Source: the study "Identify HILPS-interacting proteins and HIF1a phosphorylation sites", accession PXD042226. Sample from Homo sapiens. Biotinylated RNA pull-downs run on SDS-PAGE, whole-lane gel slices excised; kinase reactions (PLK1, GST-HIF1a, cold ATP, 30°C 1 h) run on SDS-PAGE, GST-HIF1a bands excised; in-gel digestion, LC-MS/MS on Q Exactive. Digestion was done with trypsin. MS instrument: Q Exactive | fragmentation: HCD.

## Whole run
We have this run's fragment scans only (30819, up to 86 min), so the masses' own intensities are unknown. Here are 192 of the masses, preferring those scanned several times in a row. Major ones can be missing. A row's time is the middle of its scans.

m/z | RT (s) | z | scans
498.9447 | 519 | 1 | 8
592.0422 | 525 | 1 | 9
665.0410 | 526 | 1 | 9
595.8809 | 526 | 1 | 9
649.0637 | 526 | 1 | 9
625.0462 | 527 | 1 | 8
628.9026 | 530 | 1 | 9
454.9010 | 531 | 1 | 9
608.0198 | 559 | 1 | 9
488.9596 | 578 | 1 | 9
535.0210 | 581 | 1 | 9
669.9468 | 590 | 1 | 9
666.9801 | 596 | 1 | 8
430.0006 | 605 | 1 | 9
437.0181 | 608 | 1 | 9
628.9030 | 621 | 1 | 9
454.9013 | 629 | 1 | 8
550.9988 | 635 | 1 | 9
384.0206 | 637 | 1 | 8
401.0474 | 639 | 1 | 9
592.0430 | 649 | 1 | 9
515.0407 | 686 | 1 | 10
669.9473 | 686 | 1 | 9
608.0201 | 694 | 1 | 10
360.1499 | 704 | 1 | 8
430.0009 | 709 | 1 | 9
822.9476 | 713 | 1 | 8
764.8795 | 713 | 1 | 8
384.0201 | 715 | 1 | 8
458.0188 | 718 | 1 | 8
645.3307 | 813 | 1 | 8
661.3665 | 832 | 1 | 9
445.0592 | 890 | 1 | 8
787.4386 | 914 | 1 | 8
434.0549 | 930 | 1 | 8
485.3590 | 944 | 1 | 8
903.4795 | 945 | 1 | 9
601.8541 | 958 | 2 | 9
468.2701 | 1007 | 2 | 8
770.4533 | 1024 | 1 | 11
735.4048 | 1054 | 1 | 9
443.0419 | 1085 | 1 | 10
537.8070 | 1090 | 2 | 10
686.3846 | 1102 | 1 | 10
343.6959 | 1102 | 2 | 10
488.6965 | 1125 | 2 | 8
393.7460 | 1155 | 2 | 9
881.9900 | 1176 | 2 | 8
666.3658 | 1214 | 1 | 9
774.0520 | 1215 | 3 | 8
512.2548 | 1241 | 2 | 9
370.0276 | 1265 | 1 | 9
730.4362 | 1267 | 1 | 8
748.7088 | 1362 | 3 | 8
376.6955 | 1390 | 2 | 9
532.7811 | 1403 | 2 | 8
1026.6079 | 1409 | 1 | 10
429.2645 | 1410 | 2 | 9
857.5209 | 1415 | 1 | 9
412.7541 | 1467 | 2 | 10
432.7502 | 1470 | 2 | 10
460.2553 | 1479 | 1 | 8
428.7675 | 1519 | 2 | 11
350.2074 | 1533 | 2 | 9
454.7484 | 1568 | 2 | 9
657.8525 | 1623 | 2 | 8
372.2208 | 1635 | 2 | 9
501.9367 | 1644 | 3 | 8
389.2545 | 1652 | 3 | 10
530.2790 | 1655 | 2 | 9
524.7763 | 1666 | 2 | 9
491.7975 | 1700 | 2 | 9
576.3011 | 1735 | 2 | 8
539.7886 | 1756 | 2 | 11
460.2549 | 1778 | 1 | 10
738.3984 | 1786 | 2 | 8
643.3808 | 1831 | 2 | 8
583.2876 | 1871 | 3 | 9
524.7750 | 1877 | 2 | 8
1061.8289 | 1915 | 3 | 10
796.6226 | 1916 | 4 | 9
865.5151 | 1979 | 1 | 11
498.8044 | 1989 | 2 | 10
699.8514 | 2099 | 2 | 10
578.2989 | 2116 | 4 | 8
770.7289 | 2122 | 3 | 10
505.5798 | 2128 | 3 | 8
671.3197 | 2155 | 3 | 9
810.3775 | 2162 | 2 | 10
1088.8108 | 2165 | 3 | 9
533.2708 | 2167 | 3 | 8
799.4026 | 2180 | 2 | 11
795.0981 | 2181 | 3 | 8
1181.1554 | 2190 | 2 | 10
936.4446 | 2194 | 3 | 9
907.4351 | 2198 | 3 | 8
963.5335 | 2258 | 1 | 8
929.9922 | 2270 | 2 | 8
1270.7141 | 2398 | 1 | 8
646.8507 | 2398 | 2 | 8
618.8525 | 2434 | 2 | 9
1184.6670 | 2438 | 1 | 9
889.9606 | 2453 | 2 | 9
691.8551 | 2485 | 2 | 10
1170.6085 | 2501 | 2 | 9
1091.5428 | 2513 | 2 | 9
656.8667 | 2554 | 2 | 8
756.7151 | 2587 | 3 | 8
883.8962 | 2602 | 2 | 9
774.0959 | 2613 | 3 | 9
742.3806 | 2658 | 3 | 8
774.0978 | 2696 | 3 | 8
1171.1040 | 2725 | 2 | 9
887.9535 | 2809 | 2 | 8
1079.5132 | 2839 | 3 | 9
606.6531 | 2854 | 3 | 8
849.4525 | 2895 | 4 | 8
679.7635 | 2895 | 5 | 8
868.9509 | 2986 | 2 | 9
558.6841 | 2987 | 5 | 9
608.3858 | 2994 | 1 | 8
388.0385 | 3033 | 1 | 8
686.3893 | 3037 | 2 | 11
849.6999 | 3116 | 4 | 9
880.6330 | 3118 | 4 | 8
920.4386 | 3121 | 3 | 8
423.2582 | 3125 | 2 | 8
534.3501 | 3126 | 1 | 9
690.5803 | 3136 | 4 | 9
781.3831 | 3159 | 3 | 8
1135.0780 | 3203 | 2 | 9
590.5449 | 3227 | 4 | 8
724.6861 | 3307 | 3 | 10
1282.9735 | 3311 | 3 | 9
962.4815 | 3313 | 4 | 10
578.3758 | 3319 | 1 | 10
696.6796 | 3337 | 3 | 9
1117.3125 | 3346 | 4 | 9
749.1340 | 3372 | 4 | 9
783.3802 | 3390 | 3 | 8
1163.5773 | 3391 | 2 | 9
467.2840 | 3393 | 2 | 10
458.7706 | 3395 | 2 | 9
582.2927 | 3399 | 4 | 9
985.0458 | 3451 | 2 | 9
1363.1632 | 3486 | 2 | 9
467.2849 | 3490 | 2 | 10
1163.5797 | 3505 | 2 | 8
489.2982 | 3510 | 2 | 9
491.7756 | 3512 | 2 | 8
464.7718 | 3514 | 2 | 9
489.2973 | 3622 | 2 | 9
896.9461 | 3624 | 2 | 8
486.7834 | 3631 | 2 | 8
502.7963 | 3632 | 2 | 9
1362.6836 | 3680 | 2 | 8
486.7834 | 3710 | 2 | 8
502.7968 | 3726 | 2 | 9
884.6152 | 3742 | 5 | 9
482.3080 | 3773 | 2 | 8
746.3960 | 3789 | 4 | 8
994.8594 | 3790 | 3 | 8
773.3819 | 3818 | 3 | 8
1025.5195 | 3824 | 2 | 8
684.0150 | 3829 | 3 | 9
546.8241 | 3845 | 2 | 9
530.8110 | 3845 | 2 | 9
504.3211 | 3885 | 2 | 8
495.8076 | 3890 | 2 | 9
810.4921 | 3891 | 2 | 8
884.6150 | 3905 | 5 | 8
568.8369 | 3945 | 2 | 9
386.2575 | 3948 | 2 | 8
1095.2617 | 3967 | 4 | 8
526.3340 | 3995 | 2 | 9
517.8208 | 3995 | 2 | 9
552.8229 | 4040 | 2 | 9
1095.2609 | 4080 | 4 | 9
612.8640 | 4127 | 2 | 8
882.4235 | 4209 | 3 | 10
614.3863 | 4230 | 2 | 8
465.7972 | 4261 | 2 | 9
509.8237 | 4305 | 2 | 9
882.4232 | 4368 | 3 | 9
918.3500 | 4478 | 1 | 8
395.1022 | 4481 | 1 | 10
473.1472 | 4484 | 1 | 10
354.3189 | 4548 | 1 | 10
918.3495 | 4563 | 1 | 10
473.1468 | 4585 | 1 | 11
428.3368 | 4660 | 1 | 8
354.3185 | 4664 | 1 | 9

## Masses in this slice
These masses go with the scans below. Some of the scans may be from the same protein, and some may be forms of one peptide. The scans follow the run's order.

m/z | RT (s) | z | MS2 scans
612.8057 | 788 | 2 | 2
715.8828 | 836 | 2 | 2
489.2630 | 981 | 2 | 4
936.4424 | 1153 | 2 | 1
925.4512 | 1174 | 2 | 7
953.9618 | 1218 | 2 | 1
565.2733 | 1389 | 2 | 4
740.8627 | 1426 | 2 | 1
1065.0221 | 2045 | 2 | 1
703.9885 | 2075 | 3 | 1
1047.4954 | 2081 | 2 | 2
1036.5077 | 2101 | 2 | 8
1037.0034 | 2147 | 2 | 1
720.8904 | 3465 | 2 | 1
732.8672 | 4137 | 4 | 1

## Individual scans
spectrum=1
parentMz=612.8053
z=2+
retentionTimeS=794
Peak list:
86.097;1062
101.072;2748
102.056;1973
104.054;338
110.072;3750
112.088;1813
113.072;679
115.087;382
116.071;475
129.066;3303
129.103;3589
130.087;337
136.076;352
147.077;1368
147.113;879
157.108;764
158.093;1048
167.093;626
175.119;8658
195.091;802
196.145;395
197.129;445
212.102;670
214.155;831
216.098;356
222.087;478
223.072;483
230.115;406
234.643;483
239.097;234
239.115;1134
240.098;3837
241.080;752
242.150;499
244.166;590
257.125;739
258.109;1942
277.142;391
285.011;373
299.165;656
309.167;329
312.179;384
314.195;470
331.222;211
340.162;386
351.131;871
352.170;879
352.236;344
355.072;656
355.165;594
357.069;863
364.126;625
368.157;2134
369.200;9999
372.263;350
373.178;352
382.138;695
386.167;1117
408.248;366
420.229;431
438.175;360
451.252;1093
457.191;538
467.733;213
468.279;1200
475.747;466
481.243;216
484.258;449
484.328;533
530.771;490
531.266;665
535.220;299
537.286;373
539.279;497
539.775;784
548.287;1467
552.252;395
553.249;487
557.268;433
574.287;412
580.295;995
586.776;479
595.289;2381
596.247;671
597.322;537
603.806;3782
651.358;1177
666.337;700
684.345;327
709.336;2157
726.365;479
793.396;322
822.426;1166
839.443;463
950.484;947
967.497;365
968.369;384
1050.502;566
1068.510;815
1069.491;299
Leading candidate: EQQIEEHRR, probability 90%
Assigned peaks: 175.119 (y1), 240.098 (b2-H2O), 603.806 (precursor-H2O++), 110.072 (immonium H), 101.072 (immonium Q), 709.336 (y5-NH3), 368.157 (b3-H2O), 102.056 (a1), 258.109 (b2), 112.088 (immonium R-NH3), 548.287 (y8++), 468.279 (y3), 822.426 (y6-NH3), 386.167 (b3), 451.252 (y3-NH3), 86.097 (immonium L/I), 158.093 (y1-NH3), 580.295 (y4-NH3), 950.484 (y7-NH3), 214.155 (internal QI-CO), 539.775 (y8-NH3++), 157.108 (y1-H2O), 241.080 (b2-NH3), 257.125 (internal QQ), 299.165 (y4++), 1050.502 (b8), 597.322 (y4), 242.150 (internal QI), 539.279 (y8-H2O++), 726.365 (y5), 314.195 (y2-NH3), 475.747 (y7-NH3++), 839.443 (y6), 484.258 (y7++), 420.229 (y6++), 230.115 (a2), 552.252 (internal EEHR), 481.243 (b4-H2O), 331.222 (y2)

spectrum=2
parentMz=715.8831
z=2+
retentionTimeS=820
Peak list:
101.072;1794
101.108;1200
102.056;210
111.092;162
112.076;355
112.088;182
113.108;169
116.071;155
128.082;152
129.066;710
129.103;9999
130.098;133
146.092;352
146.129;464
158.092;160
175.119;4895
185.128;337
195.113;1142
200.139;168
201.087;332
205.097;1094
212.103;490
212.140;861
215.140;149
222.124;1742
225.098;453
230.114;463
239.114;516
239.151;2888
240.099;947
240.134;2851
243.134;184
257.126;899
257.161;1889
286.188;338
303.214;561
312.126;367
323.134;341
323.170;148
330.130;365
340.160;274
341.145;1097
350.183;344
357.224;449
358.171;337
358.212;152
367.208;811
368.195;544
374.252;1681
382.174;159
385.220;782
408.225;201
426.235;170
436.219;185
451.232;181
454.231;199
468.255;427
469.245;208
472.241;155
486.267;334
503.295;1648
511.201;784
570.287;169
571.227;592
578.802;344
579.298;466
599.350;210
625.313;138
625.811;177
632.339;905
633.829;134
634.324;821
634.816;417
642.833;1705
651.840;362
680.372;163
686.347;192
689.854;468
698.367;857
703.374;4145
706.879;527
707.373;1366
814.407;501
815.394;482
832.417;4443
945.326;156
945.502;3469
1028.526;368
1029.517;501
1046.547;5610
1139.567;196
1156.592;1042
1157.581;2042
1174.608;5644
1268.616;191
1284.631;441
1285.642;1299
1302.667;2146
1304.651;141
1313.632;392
Leading candidate: KQQTLEAEEAKR, probability 99%
Assigned peaks: 1174.608 (y10), 1046.547 (y9), 175.119 (y1), 832.417 (y7), 703.374 (y6), 945.502 (y8), 239.151 (b2-H2O), 240.134 (b2-NH3), 1302.667 (y11), 1157.581 (y10-NH3), 257.161 (b2), 101.072 (immonium Q), 642.833 (y11-H2O++), 374.252 (y3), 503.295 (y4), 707.373 (precursor-NH3++), 1285.642 (y11-NH3), 101.108 (a1), 1156.592 (y10-H2O), 632.339 (y5), 257.126 (internal QQ), 367.208 (b3-H2O), 385.220 (b3), 303.214 (y2), 368.195 (b3-NH3), 706.879 (precursor-H2O++), 814.407 (y7-H2O), 1029.517 (y9-NH3), 212.103 (internal QT-H2O), 815.394 (y7-NH3), 579.298 (y10-NH3++), 230.114 (internal QT), 357.224 (a3), 468.255 (b4-H2O), 330.130 (internal EAE), 651.840 (y11++), 578.802 (y10-H2O++), 286.188 (y2-NH3), 358.171 (internal QQT), 486.267 (b4), 201.087 (internal EA), 340.160 (internal QQT-H2O), 102.056 (immonium E), 599.350 (b5), 469.245 (b4-NH3), 686.347 (y6-NH3), 243.134 (internal LE), 112.088 (immonium R-NH3), 200.139 (internal AK), 158.092 (y1-NH3), 472.241 (internal QTLE), 215.140 (internal TL)

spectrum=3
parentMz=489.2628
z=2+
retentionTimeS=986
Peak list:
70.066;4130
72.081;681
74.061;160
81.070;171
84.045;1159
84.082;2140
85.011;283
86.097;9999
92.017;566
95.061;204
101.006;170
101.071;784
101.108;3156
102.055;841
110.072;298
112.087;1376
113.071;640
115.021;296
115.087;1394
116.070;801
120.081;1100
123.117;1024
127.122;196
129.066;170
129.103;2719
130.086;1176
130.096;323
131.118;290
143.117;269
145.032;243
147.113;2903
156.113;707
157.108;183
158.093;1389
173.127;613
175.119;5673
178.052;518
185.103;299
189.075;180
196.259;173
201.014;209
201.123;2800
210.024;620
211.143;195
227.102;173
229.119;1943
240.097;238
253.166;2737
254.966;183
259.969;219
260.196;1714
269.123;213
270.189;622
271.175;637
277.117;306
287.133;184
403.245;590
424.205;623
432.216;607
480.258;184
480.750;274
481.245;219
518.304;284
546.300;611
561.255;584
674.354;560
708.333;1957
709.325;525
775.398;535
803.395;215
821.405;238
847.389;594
Leading candidate: LRFEQER, probability 95%
Assigned peaks: 86.097 (immonium L/I), 175.119 (y1), 253.166 (b2-NH3), 708.333 (y5), 158.093 (y1-NH3), 112.087 (immonium R-NH3), 120.081 (immonium F), 102.055 (immonium E), 101.071 (immonium Q), 424.205 (y6-NH3++), 270.189 (b2), 546.300 (b4), 432.216 (y3), 847.389 (y6-NH3), 561.255 (y4), 674.354 (b5), 775.398 (a6), 518.304 (a4), 480.750 (precursor-NH3++), 803.395 (b6), 480.258 (precursor-H2O++), 287.133 (y2-NH3), 157.108 (y1-H2O)

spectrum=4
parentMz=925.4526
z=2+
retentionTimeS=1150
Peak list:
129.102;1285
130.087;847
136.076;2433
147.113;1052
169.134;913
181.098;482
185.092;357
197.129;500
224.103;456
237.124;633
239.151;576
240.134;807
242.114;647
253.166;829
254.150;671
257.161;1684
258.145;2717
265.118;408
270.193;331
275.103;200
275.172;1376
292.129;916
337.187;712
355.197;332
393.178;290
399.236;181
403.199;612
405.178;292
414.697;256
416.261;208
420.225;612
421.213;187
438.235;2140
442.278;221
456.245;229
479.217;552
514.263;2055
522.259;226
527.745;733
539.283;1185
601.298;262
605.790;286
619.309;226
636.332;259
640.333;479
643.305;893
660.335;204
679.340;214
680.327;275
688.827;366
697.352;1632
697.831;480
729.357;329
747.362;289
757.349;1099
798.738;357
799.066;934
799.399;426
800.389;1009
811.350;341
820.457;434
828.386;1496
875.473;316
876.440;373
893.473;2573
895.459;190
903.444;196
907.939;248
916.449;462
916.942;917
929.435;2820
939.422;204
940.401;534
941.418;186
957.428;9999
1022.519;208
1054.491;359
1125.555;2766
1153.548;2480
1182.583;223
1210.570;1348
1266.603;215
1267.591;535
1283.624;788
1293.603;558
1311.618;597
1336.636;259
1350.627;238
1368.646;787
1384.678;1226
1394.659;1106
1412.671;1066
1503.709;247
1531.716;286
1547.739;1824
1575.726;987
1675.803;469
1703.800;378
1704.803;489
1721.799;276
Leading candidate: LREDENAEPVGTTYQK, probability 99%
Assigned peaks: 957.428 (b8), 929.435 (a8), 1125.555 (a10), 258.145 (y2-NH3), 893.473 (y8), 1153.548 (b10), 136.076 (immonium Y), 438.235 (y3), 514.263 (b4), 1547.739 (a14), 257.161 (y2-H2O), 697.352 (y6), 828.386 (b7), 275.172 (y2), 1210.570 (b11), 129.102 (y1-H2O), 1384.678 (a13), 539.283 (y4), 1394.659 (b13-H2O), 757.349 (b6), 1412.671 (b13), 147.113 (y1), 800.389 (a7), 1575.726 (b14), 916.942 (precursor-NH3++), 292.129 (internal YQ), 169.134 (internal PV-CO), 643.305 (b5), 130.087 (y1-NH3), 253.166 (b2-NH3), 1283.624 (a12), 527.745 (b9++), 254.150 (internal PVG), 237.124 (internal TY-CO), 420.225 (y3-H2O), 1311.618 (b12), 1293.603 (b12-H2O), 479.217 (b8++), 940.401 (b8-NH3), 197.129 (internal PV), 1704.803 (b15 isotope), 697.831 (b13-H2O++), 640.333 (y5), 1675.803 (a15), 916.449 (precursor-H2O++), 265.118 (internal TY), 1703.800 (b15), 876.440 (y8-NH3), 1054.491 (b9), 355.197 (internal PVGT), 270.193 (b2), 729.357 (a6), 393.178 (internal TYQ), 605.790 (b11++), 680.327 (y6-NH3), 1336.636 (y12), 456.245 (internal PVGTT), 619.309 (internal PVGTTY), 522.259 (y4-NH3), 1182.583 (a11), 679.340 (y6-H2O), 1022.519 (y9), 939.422 (b8-H2O), 421.213 (y3-NH3), 399.236 (b3)

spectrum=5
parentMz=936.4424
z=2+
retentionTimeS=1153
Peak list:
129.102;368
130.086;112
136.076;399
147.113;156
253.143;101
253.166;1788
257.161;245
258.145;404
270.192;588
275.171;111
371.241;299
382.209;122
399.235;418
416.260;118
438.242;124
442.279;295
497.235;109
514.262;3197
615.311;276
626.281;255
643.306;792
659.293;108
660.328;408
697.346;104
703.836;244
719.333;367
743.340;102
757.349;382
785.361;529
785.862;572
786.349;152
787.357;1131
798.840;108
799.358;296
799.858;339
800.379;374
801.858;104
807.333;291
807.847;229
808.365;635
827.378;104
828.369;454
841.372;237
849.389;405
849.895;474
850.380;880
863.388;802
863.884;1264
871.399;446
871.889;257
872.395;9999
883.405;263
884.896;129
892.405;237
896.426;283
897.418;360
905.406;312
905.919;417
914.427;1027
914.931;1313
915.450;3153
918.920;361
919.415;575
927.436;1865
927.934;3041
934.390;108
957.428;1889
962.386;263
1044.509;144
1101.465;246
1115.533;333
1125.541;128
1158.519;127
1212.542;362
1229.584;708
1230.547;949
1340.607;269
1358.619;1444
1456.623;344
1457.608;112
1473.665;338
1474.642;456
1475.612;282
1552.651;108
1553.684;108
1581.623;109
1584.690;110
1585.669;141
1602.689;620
Leading candidate: no peptide assigned

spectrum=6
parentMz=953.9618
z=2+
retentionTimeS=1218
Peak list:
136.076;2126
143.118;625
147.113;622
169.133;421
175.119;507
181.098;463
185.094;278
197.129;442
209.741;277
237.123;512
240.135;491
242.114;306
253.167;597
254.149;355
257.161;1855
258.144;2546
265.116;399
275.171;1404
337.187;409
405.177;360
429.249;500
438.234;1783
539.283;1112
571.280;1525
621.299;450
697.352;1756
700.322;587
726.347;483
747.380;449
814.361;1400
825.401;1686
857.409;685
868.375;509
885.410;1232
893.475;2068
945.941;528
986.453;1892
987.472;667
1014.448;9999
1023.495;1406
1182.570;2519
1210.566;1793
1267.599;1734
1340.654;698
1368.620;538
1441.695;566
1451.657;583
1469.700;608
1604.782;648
Leading candidate: LRE(cam)DENAEPVGTTYQK, probability 35%; (cam)-LREDENAEPVGTTYQK, probability 25%; LRED(cam)ENAEPVGTTYQK, probability 15%
Too few site-determining ions to place the modification firmly.
Assigned peaks (top candidate): 1014.448 (b8), 258.144 (y2-NH3), 1182.570 (a10), 136.076 (immonium Y), 893.475 (y8), 986.453 (a8), 257.161 (y2-H2O), 1210.566 (b10), 438.234 (y3), 697.352 (y6), 1267.599 (b11), 571.280 (b4), 275.171 (y2), 814.361 (b6), 885.410 (b7), 539.283 (y4), 857.409 (a7), 147.113 (y1), 1469.700 (b13), 253.167 (b2-NH3), 700.322 (b5), 1451.657 (y13), 1441.695 (a13), 1368.620 (b12), 237.123 (internal TY-CO), 868.375 (b7-NH3), 726.347 (y13++), 197.129 (internal PV), 169.133 (internal PV-CO), 265.116 (internal TY), 254.149 (internal PVG)

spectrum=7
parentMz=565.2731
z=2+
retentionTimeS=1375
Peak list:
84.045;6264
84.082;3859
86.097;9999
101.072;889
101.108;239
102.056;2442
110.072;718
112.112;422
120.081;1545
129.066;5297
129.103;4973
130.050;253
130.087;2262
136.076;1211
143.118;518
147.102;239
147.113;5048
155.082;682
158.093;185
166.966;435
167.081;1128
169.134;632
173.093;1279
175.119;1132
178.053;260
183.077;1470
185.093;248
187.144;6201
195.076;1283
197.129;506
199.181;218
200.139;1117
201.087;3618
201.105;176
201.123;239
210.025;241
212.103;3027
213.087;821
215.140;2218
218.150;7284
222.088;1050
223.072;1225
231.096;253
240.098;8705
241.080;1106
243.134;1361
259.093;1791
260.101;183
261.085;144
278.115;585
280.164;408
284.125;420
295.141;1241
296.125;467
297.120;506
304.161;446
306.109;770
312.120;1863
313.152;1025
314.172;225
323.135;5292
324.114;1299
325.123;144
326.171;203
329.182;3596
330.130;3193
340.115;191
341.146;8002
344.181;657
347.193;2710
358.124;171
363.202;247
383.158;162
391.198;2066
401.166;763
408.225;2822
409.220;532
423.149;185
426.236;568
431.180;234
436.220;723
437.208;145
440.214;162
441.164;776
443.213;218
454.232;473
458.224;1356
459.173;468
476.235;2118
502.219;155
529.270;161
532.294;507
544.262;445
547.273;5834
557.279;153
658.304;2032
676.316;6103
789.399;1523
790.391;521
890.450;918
Leading candidate: (pyro)-QQTLEAEEAK, probability 99%
Assigned peaks: 86.097 (immonium L/I), 240.098 (b2), 341.146 (b3), 218.150 (y2), 84.045 (a1), 187.144 (internal TL-CO), 676.316 (y6), 547.273 (y5), 323.135 (b3-H2O), 147.113 (y1), 129.103 (y1-H2O), 84.082 (immonium K-NH3), 201.087 (internal EA), 329.182 (y3-H2O), 330.130 (internal EAE), 212.103 (a2), 347.193 (y3), 102.056 (immonium E), 130.087 (y1-NH3), 215.140 (internal TL), 476.235 (y4), 658.304 (y6-H2O), 312.120 (internal EAE-H2O), 259.093 (internal EE), 789.399 (y7), 183.077 (internal EA-H2O), 243.134 (internal LE), 458.224 (y4-H2O), 173.093 (internal EA-CO), 223.072 (b2-NH3), 200.139 (y2-H2O), 222.088 (b2-H2O), 313.152 (a3), 890.450 (y8), 101.072 (immonium Q), 401.166 (internal AEEA), 436.220 (b4-H2O), 344.181 (internal TLE), 426.236 (a4), 197.129 (internal TL-H2O), 454.232 (b4), 459.173 (internal EAEE), 231.096 (internal EE-CO), 101.108 (immonium K), 201.123 (y2-NH3), 314.172 (internal LEA), 443.213 (internal LEAE), 326.171 (internal TLE-H2O), 437.208 (b4-NH3)

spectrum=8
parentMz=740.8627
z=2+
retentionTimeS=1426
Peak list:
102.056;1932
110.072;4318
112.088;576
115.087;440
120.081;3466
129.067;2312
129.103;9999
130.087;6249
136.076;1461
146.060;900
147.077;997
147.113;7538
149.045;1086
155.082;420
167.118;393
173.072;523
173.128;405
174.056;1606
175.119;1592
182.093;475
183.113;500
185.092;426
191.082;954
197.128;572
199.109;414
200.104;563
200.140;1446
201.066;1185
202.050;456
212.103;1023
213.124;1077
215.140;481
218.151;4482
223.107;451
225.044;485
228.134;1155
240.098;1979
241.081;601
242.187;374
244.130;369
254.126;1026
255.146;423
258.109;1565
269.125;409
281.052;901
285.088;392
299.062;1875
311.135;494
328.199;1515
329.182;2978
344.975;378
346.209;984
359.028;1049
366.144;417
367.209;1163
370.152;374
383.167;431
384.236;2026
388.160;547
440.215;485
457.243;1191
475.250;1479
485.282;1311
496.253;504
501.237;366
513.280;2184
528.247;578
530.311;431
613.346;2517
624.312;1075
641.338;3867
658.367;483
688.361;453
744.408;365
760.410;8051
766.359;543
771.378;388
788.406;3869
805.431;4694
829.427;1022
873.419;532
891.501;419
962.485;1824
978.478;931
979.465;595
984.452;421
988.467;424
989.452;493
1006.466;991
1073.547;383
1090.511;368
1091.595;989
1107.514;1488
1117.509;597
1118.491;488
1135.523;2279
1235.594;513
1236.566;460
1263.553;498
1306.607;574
Leading candidate: INREQFW(diox)EQAK, probability 90%
Assigned peaks: 129.103 (y1-H2O), 760.410 (a6), 147.113 (y1), 130.087 (y1-NH3), 218.151 (y2), 788.406 (b6), 641.338 (b5), 120.081 (immonium F), 329.182 (y3-NH3), 613.346 (a5), 1135.523 (b8), 513.280 (b4), 384.236 (b3), 102.056 (immonium E), 328.199 (y3-H2O), 475.250 (y4), 200.140 (a2), 485.282 (a4), 457.243 (y4-H2O), 367.209 (b3-NH3), 228.134 (b2), 624.312 (b5-NH3), 1006.466 (b7), 346.209 (y3), 978.478 (a7), 1117.509 (b8-H2O), 112.088 (immonium R-NH3), 496.253 (b4-NH3), 989.452 (b7-NH3), 1118.491 (b8-NH3), 1236.566 (y9-NH3), 988.467 (b7-H2O), 771.378 (b6-NH3)

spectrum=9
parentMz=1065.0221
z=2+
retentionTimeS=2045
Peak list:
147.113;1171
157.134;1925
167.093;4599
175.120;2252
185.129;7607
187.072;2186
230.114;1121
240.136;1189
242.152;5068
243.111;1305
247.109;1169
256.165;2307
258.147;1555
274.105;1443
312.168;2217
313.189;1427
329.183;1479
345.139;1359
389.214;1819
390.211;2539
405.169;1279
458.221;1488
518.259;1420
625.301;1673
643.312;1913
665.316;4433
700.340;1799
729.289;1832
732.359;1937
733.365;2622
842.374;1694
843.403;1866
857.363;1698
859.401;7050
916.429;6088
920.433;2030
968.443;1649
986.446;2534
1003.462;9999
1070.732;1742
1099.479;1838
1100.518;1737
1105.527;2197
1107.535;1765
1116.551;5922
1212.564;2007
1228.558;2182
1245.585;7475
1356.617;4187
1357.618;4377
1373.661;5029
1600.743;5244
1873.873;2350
Leading candidate: LAASGEGGLQELSGH(cam)FENQK, probability 90%
Assigned peaks: 1003.462 (y8), 185.129 (b2), 1245.585 (y10), 859.401 (y6), 916.429 (y7), 1116.551 (y9), 242.152 (internal LQ), 1373.661 (y11), 665.316 (y5), 1357.618 (y11-NH3 isotope), 1356.617 (y11-NH3), 986.446 (y8-NH3), 1873.873 (y17), 256.165 (b3), 187.072 (internal GE), 1228.558 (y10-NH3), 157.134 (a2), 643.312 (b8), 389.214 (y3), 842.374 (y6-NH3), 625.301 (b8-H2O), 258.147 (y2-NH3), 274.105 (internal SGE), 518.259 (y4), 345.139 (internal ASGE), 243.111 (internal NQ), 147.113 (y1), 230.114 (internal AAS)

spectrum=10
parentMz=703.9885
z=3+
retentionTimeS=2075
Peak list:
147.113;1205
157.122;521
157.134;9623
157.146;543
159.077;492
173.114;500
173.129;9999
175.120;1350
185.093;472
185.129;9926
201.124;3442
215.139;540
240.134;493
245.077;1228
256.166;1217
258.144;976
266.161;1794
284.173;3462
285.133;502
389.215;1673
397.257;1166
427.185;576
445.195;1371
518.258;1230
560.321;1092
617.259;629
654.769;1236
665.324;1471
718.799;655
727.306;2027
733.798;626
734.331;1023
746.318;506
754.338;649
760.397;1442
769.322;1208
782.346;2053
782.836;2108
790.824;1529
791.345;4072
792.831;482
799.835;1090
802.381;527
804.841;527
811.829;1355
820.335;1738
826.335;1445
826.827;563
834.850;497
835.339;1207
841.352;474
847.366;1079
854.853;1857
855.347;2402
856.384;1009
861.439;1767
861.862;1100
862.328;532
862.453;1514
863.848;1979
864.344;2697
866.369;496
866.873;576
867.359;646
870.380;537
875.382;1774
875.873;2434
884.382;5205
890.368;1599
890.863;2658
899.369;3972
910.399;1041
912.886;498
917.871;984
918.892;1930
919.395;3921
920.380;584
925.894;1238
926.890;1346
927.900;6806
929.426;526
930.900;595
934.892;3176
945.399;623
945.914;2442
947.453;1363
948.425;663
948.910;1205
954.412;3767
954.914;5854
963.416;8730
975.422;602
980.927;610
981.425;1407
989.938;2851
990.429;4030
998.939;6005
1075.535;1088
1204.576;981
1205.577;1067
Compared with scan 9, this peptide measures about 19.09 Da lighter. The peaks in common include that scan's b2, b3, y1, y3, y4 and y5.
Leading candidate: LAASGEGGLQELSGHFENQK plus a calcium ion in place of two protons (+37.947 Da), site not determined, probability 90%
Assigned peaks: 173.129 (internal LS-CO), 185.129 (b2), 157.134 (a2), 963.416 (y18++), 927.900 (y17++), 998.939 (y19++), 954.914 (y18-NH3++), 884.382 (y16++), 791.345 (y14++), 990.429 (y19-NH3++), 919.395 (y17-NH3++), 954.412 (y18-H2O++), 201.124 (internal LS), 989.938 (y19-H2O++), 875.873 (y16-NH3++), 782.836 (y14-NH3++), 782.346 (y14-H2O++), 918.892 (y17-H2O++), 875.382 (y16-H2O++), 389.215 (y3), 665.324 (y5), 518.258 (y4), 256.166 (b3), 147.113 (y1), 847.366 (y15-NH3++), 734.331 (y12++), 258.144 (y2-NH3), 802.381 (y6), 285.133 (internal HF), 159.077 (internal AS)

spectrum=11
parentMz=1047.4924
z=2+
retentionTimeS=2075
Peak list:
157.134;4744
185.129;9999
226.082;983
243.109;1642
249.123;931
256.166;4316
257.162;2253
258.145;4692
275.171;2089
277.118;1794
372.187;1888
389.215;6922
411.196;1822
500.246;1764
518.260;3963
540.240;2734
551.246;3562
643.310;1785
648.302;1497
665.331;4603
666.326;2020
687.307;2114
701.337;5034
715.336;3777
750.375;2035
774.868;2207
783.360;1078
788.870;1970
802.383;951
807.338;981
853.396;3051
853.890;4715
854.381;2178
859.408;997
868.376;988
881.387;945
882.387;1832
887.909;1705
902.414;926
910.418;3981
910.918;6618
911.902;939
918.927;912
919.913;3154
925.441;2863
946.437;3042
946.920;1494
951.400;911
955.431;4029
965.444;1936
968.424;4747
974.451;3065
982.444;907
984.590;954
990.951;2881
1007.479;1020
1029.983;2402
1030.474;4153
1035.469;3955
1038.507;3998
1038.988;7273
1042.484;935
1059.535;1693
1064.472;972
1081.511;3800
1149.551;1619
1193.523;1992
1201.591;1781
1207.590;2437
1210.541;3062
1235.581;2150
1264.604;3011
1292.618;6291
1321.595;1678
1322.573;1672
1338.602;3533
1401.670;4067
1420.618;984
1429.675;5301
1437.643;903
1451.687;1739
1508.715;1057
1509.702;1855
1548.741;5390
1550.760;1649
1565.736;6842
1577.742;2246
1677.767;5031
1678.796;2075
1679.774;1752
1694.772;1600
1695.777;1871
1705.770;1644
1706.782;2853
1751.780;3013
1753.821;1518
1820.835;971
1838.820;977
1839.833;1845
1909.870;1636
Relative to scan 9, this peptide measures about 35.06 Da lighter. Recurring here: that scan's b2, b3, b8, y3, y4 and y5. Moved by the same mass: scan 9's y10 to 1210.541, y11 to 1338.602, y17 to 1838.820.
Leading candidate: LAASGEGGLQELSGHFENQK + a sodium ion in place of a proton (+21.982 Da) (site open), probability 90%
Assigned peaks: 185.129 (b2), 1038.988 (precursor-NH3++), 389.215 (y3), 1565.736 (y14), 910.918 (y17-H2O++), 1292.618 (b14), 1429.675 (b15), 1677.767 (y15-NH3), 157.134 (a2), 853.890 (b17++ isotope), 258.145 (y2-NH3), 665.331 (y5), 256.166 (b3), 1401.670 (a15), 955.431 (y18++), 1038.507 (precursor-H2O++), 910.418 (b18++), 518.260 (y4), 1035.469 (b11), 715.336 (b15++), 1338.602 (y11), 919.913 (y17++), 974.451 (b19++), 1210.541 (y10), 853.396 (b17++), 946.437 (y8), 1751.780 (y16), 990.951 (y19++), 1706.782 (b17 isotope), 1207.590 (a13), 257.162 (y2-H2O), 774.868 (y14-NH3++), 1235.581 (b13), 275.171 (y2), 1193.523 (y10-NH3), 788.870 (b16++), 965.444 (b19-H2O++), 372.187 (y3-NH3), 1695.777 (y15 isotope), 1839.833 (y17 isotope), 277.118 (internal FE), 643.310 (b8), 500.246 (y4-H2O), 1451.687 (y12), 1059.535 (y9), 1321.595 (y11-NH3), 1705.770 (b17), 243.109 (internal NQ), 1909.870 (y18), 1694.772 (y15), 648.302 (y5-NH3), 946.920 (y18-NH3++), 783.360 (y14++), 1508.715 (y13), 1007.479 (a11), 859.408 (y7), 1838.820 (y17), 1820.835 (y17-H2O), 802.383 (y6), 1042.484 (y9-NH3), 249.123 (internal FE-CO), 982.444 (y19-NH3++)

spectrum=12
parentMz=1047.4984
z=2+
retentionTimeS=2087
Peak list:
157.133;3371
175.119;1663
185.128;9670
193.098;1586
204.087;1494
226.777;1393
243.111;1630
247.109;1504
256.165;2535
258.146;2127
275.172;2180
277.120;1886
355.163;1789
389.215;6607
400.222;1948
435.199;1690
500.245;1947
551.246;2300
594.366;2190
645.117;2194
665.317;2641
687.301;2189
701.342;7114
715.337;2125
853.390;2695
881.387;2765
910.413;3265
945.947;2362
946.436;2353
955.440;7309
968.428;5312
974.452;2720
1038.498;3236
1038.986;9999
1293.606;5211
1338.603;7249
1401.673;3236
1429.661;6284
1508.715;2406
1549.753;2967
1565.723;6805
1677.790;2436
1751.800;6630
Leading candidate: no confident match

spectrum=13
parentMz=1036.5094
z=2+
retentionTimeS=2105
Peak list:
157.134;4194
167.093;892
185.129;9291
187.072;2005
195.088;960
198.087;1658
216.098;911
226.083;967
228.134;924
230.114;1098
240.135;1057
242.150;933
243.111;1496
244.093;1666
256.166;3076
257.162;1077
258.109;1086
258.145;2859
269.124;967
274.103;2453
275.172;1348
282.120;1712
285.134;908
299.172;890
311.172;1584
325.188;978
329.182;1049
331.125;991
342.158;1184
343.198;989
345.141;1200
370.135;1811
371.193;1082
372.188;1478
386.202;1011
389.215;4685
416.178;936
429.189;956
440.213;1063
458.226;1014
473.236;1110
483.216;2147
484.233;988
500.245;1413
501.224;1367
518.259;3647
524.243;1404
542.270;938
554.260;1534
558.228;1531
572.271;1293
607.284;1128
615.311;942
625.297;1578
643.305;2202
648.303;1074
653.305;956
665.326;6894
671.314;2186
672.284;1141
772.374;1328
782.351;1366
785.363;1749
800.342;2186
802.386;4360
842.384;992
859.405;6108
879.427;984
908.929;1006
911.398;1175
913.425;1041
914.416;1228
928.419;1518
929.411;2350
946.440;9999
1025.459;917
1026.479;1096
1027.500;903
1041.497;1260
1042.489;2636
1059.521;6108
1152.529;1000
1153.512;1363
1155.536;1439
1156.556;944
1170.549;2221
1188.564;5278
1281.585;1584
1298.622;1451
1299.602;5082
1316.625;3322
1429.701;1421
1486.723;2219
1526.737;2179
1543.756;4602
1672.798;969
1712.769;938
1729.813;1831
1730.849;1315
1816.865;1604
Relative to scan 9, the neutral mass is about 57.03 Da lighter. The peaks in common include scan 9's b2, b3, b8, y3, y4 and y5. Moved by the same mass: scan 9's y6 to 802.386, y7 to 859.405, y8 to 946.440, y9 to 1059.521, y10 to 1188.564.
Leading candidate: LAASGEGGLQELSGHFENQK, probability 99%
Assigned peaks: 946.440 (y8), 185.129 (b2), 665.326 (y5), 859.405 (y7), 1059.521 (y9), 1188.564 (y10), 1299.602 (y11-NH3), 389.215 (y3), 1543.756 (y14), 802.386 (y6), 157.134 (a2), 518.259 (y4), 1316.625 (y11), 256.166 (b3), 258.145 (y2-NH3), 1042.489 (y9-NH3), 274.103 (internal SGE), 929.411 (y8-NH3), 1170.549 (y10-H2O), 1486.723 (y13), 643.305 (b8), 1526.737 (y14-NH3), 187.072 (internal GE), 1729.813 (y16), 785.363 (y6-NH3), 282.120 (internal SGH), 244.093 (internal EN), 198.087 (internal ASG-H2O), 1816.865 (y17), 625.297 (b8-H2O), 928.419 (y8-H2O), 243.111 (internal NQ), 372.188 (y3-NH3), 1298.622 (y11-H2O), 1429.701 (y12), 500.245 (y4-H2O), 275.172 (y2), 772.374 (y14++), 345.141 (internal ASGE), 342.158 (internal GHF), 230.114 (internal AAS), 258.109 (internal QE), 371.193 (internal LQE), 257.162 (y2-H2O), 648.303 (y5-NH3), 458.226 (internal QELS), 908.929 (y17++), 842.384 (y7-NH3), 331.125 (internal SGEG), 343.198 (b4), 325.188 (b4-H2O), 1672.798 (y15), 226.083 (internal EN-H2O), 195.088 (internal GH), 429.189 (internal SGHF), 615.311 (a8), 242.150 (internal LQ), 228.134 (internal GGL), 216.098 (internal ASG), 285.134 (internal HF), 1027.500 (precursor-H2O++), 167.093 (internal GH-CO), 299.172 (internal GLQ)

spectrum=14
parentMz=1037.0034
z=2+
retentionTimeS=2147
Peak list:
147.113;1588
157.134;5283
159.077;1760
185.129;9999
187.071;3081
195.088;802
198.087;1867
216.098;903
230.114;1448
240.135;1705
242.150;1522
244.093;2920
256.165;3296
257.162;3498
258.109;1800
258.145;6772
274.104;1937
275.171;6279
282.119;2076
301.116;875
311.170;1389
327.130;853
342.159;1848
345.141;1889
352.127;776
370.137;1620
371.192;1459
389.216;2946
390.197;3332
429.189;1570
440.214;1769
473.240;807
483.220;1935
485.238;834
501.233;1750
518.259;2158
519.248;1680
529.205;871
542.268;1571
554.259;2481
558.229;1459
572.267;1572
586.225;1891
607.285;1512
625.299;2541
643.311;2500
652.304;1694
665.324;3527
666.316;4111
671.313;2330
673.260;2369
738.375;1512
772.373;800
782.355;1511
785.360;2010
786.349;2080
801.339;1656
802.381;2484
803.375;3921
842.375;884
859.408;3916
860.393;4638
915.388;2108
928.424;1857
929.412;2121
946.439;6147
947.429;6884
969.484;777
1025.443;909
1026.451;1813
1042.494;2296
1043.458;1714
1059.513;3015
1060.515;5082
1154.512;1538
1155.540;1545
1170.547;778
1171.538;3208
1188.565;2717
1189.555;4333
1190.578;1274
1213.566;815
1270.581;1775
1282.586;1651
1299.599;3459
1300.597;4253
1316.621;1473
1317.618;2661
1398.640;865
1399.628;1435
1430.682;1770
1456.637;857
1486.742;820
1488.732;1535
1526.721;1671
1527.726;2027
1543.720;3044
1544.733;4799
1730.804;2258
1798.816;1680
Against scan 13, the neutral mass is about 0.99 Da heavier. Shared peaks include scan 13's b2, b3, b8 and y2. Shifted by that mass: scan 13's y3 to 390.197, y4 to 519.248, y5 to 666.316, y6 to 803.375, y7 to 860.393.
Leading candidate: LAASGEGGLQELSGHFEN(deam)QK, probability 98%
Assigned peaks: 185.129 (b2), 947.429 (y8), 258.145 (y2-NH3), 275.171 (y2), 157.134 (a2), 1060.515 (y9), 1544.733 (y14), 860.393 (y7), 1189.555 (y10), 1300.597 (y11-NH3), 666.316 (y5), 803.375 (y6), 257.162 (y2-H2O), 1299.599 (y11-H2O), 390.197 (y3), 256.165 (b3), 1171.538 (y10-H2O), 187.071 (internal GE), 244.093 (internal N(deam)Q), 1317.618 (y11), 625.299 (b8-H2O), 643.311 (b8), 1042.494 (y9-H2O), 1730.804 (y16), 929.412 (y8-H2O), 786.349 (y6-NH3), 282.119 (internal SGH), 1527.726 (y14-NH3), 785.360 (y6-H2O), 274.104 (internal SGE), 345.141 (internal ASGE), 198.087 (internal ASG-H2O), 342.159 (internal GHF), 258.109 (internal QE), 1430.682 (y12), 159.077 (internal AS), 501.233 (y4-H2O), 519.248 (y4), 1798.816 (b18), 1526.721 (y14-H2O), 147.113 (y1), 429.189 (internal SGHF), 242.150 (internal LQ), 738.375 (b9-H2O), 371.192 (internal LQE), 230.114 (internal AAS), 216.098 (internal ASG), 842.375 (y7-H2O), 301.116 (internal GEGG), 529.205 (internal HFEN(deam)), 195.088 (internal GH)

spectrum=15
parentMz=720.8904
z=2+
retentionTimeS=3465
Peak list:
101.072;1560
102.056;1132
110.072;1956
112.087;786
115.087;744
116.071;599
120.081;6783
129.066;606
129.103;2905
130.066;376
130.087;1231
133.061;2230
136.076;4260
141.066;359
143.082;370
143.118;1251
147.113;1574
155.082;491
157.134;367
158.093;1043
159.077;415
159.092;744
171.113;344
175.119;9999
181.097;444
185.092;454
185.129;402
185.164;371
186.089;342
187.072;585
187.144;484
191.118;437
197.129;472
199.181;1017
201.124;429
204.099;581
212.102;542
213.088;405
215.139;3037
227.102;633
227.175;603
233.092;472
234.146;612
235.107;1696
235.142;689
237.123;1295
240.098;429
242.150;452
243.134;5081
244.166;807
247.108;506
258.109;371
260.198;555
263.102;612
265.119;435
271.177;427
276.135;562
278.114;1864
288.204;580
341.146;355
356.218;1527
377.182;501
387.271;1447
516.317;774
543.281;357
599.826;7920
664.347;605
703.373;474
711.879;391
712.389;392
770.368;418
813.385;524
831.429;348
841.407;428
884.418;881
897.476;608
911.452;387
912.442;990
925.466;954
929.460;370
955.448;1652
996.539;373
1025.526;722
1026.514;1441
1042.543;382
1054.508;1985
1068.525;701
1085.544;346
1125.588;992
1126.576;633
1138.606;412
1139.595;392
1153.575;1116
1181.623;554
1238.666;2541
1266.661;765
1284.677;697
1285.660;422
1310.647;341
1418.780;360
Leading candidate: LELLAAYEEVIR plus a sodium ion in place of a proton (+21.982 Da), site not determined, probability 90%
Assigned peaks: 175.119 (y1), 599.826 (y10++), 243.134 (b2), 136.076 (immonium Y), 215.139 (a2), 1238.666 (a11), 1054.508 (b9), 235.107 (internal AY), 955.448 (y8-NH3), 356.218 (b3), 387.271 (y3), 1026.514 (a9), 102.056 (immonium E), 1153.575 (b10), 158.093 (y1-NH3), 199.181 (internal LL-CO), 1125.588 (a10), 925.466 (b8), 884.418 (y7-NH3), 112.087 (immonium R-NH3), 516.317 (y4), 1266.661 (b11), 115.087 (internal AA-CO), 1068.525 (y9-NH3), 664.347 (y11++), 227.175 (internal LL), 288.204 (y2), 1181.623 (y10-NH3), 271.177 (y2-NH3), 185.129 (internal LA), 711.879 (precursor-H2O++), 143.082 (internal AA), 157.134 (internal LA-CO), 543.281 (y9++)

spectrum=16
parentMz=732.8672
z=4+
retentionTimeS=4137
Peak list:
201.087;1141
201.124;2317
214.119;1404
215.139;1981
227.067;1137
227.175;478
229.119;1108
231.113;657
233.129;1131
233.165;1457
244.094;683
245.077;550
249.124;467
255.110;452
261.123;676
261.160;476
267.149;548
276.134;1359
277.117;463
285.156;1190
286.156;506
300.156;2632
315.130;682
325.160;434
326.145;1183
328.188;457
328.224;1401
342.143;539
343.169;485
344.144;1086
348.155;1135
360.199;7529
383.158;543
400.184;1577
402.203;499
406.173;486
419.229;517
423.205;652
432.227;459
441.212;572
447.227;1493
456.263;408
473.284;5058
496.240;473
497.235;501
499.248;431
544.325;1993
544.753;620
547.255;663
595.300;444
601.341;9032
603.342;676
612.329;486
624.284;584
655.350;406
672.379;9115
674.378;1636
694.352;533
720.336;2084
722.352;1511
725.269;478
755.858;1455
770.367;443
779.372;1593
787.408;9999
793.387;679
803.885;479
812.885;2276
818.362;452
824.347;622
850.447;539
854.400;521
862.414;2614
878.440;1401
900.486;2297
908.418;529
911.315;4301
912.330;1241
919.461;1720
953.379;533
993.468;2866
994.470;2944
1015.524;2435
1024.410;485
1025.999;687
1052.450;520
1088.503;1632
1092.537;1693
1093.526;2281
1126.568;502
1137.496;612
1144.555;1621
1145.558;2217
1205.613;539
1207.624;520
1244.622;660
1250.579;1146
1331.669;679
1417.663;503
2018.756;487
Leading candidate: VAEFFQGVDVIVNASSVEDIDAGAIGQR, carrying a sodium ion in place of a proton (+21.982 Da) at an undetermined site, probability 90%
Assigned peaks: 787.408 (y8), 672.379 (y7), 601.341 (y6), 360.199 (y3), 473.284 (y4), 994.470 (b9 isotope), 993.468 (b9), 300.156 (b3), 862.414 (y17++), 1015.524 (y10), 201.124 (internal DI-CO), 900.486 (y9), 812.885 (y16++), 720.336 (y14++), 544.325 (y5), 1092.537 (b10), 779.372 (b7), 400.184 (internal QGVD), 722.352 (b6), 447.227 (b4), 755.858 (y15++), 214.119 (internal VN), 878.440 (b8), 276.134 (internal FQ), 285.156 (internal QGV), 201.087 (internal AE), 348.155 (internal AEF), 229.119 (internal DI), 344.144 (internal DID), 1025.999 (y20++), 244.094 (internal DAG), 315.130 (internal DAGA), 423.205 (internal FFQ), 850.447 (a8), 1205.613 (b11), 694.352 (a6), 419.229 (a4), 343.169 (y3-NH3), 803.885 (y16-H2O++), 249.124 (internal EF-CO), 277.117 (internal EF), 432.227 (internal FQGV), 328.188 (internal DVI), 655.350 (y7-NH3)

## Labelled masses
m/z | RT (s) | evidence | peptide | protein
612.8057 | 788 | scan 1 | EQQIEEHRR | DBN1
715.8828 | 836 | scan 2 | KQQTLEAEEAKR | DBN1
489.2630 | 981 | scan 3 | LRFEQER | DBN1 (or a close relative)
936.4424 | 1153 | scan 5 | unlabelled | -
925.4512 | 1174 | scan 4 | LREDENAEPVGTTYQK | DBN1
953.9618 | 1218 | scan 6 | LRE(cam)DENAEPVGTTYQK (only a guess) | DBN1, if the peptide is right
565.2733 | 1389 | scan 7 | (pyro)-QQTLEAEEAK | DBN1
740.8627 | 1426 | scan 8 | INREQFW(diox)EQAK | DBN1
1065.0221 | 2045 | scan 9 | LAASGEGGLQELSGH(cam)FENQK | DBN1
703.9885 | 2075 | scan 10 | LAASGEGGLQELSGHFENQK with a calcium ion in place of two protons (+37.947 Da) (unlocalised) | DBN1
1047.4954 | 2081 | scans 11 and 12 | LAASGEGGLQELSGHFENQK with a sodium ion in place of a proton (+21.982 Da) (unlocalised) | DBN1
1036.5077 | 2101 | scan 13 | LAASGEGGLQELSGHFENQK | DBN1
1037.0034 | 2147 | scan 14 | LAASGEGGLQELSGHFEN(deam)QK | DBN1
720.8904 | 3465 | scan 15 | LELLAAYEEVIR + a sodium ion in place of a proton (+21.982 Da) (site open) | DBN1
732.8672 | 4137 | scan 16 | VAEFFQGVDVIVNASSVEDIDAGAIGQR and a sodium ion in place of a proton (+21.982 Da), position not fixed by the fragments | DBN1

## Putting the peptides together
- Scans 1, 2, 3, 4, 7, 8, 9, 10, 11, 13, 14, 15 and 16: 9 peptides of Drebrin (DBN1, Q16643). These scans cover residues 11-22, 43-62, 105-132, 150-165, 175-185, 204-210 and 229-249 of its 649 residues. 1 of the peptides could also come from a close relative. Scan 6 may belong here too.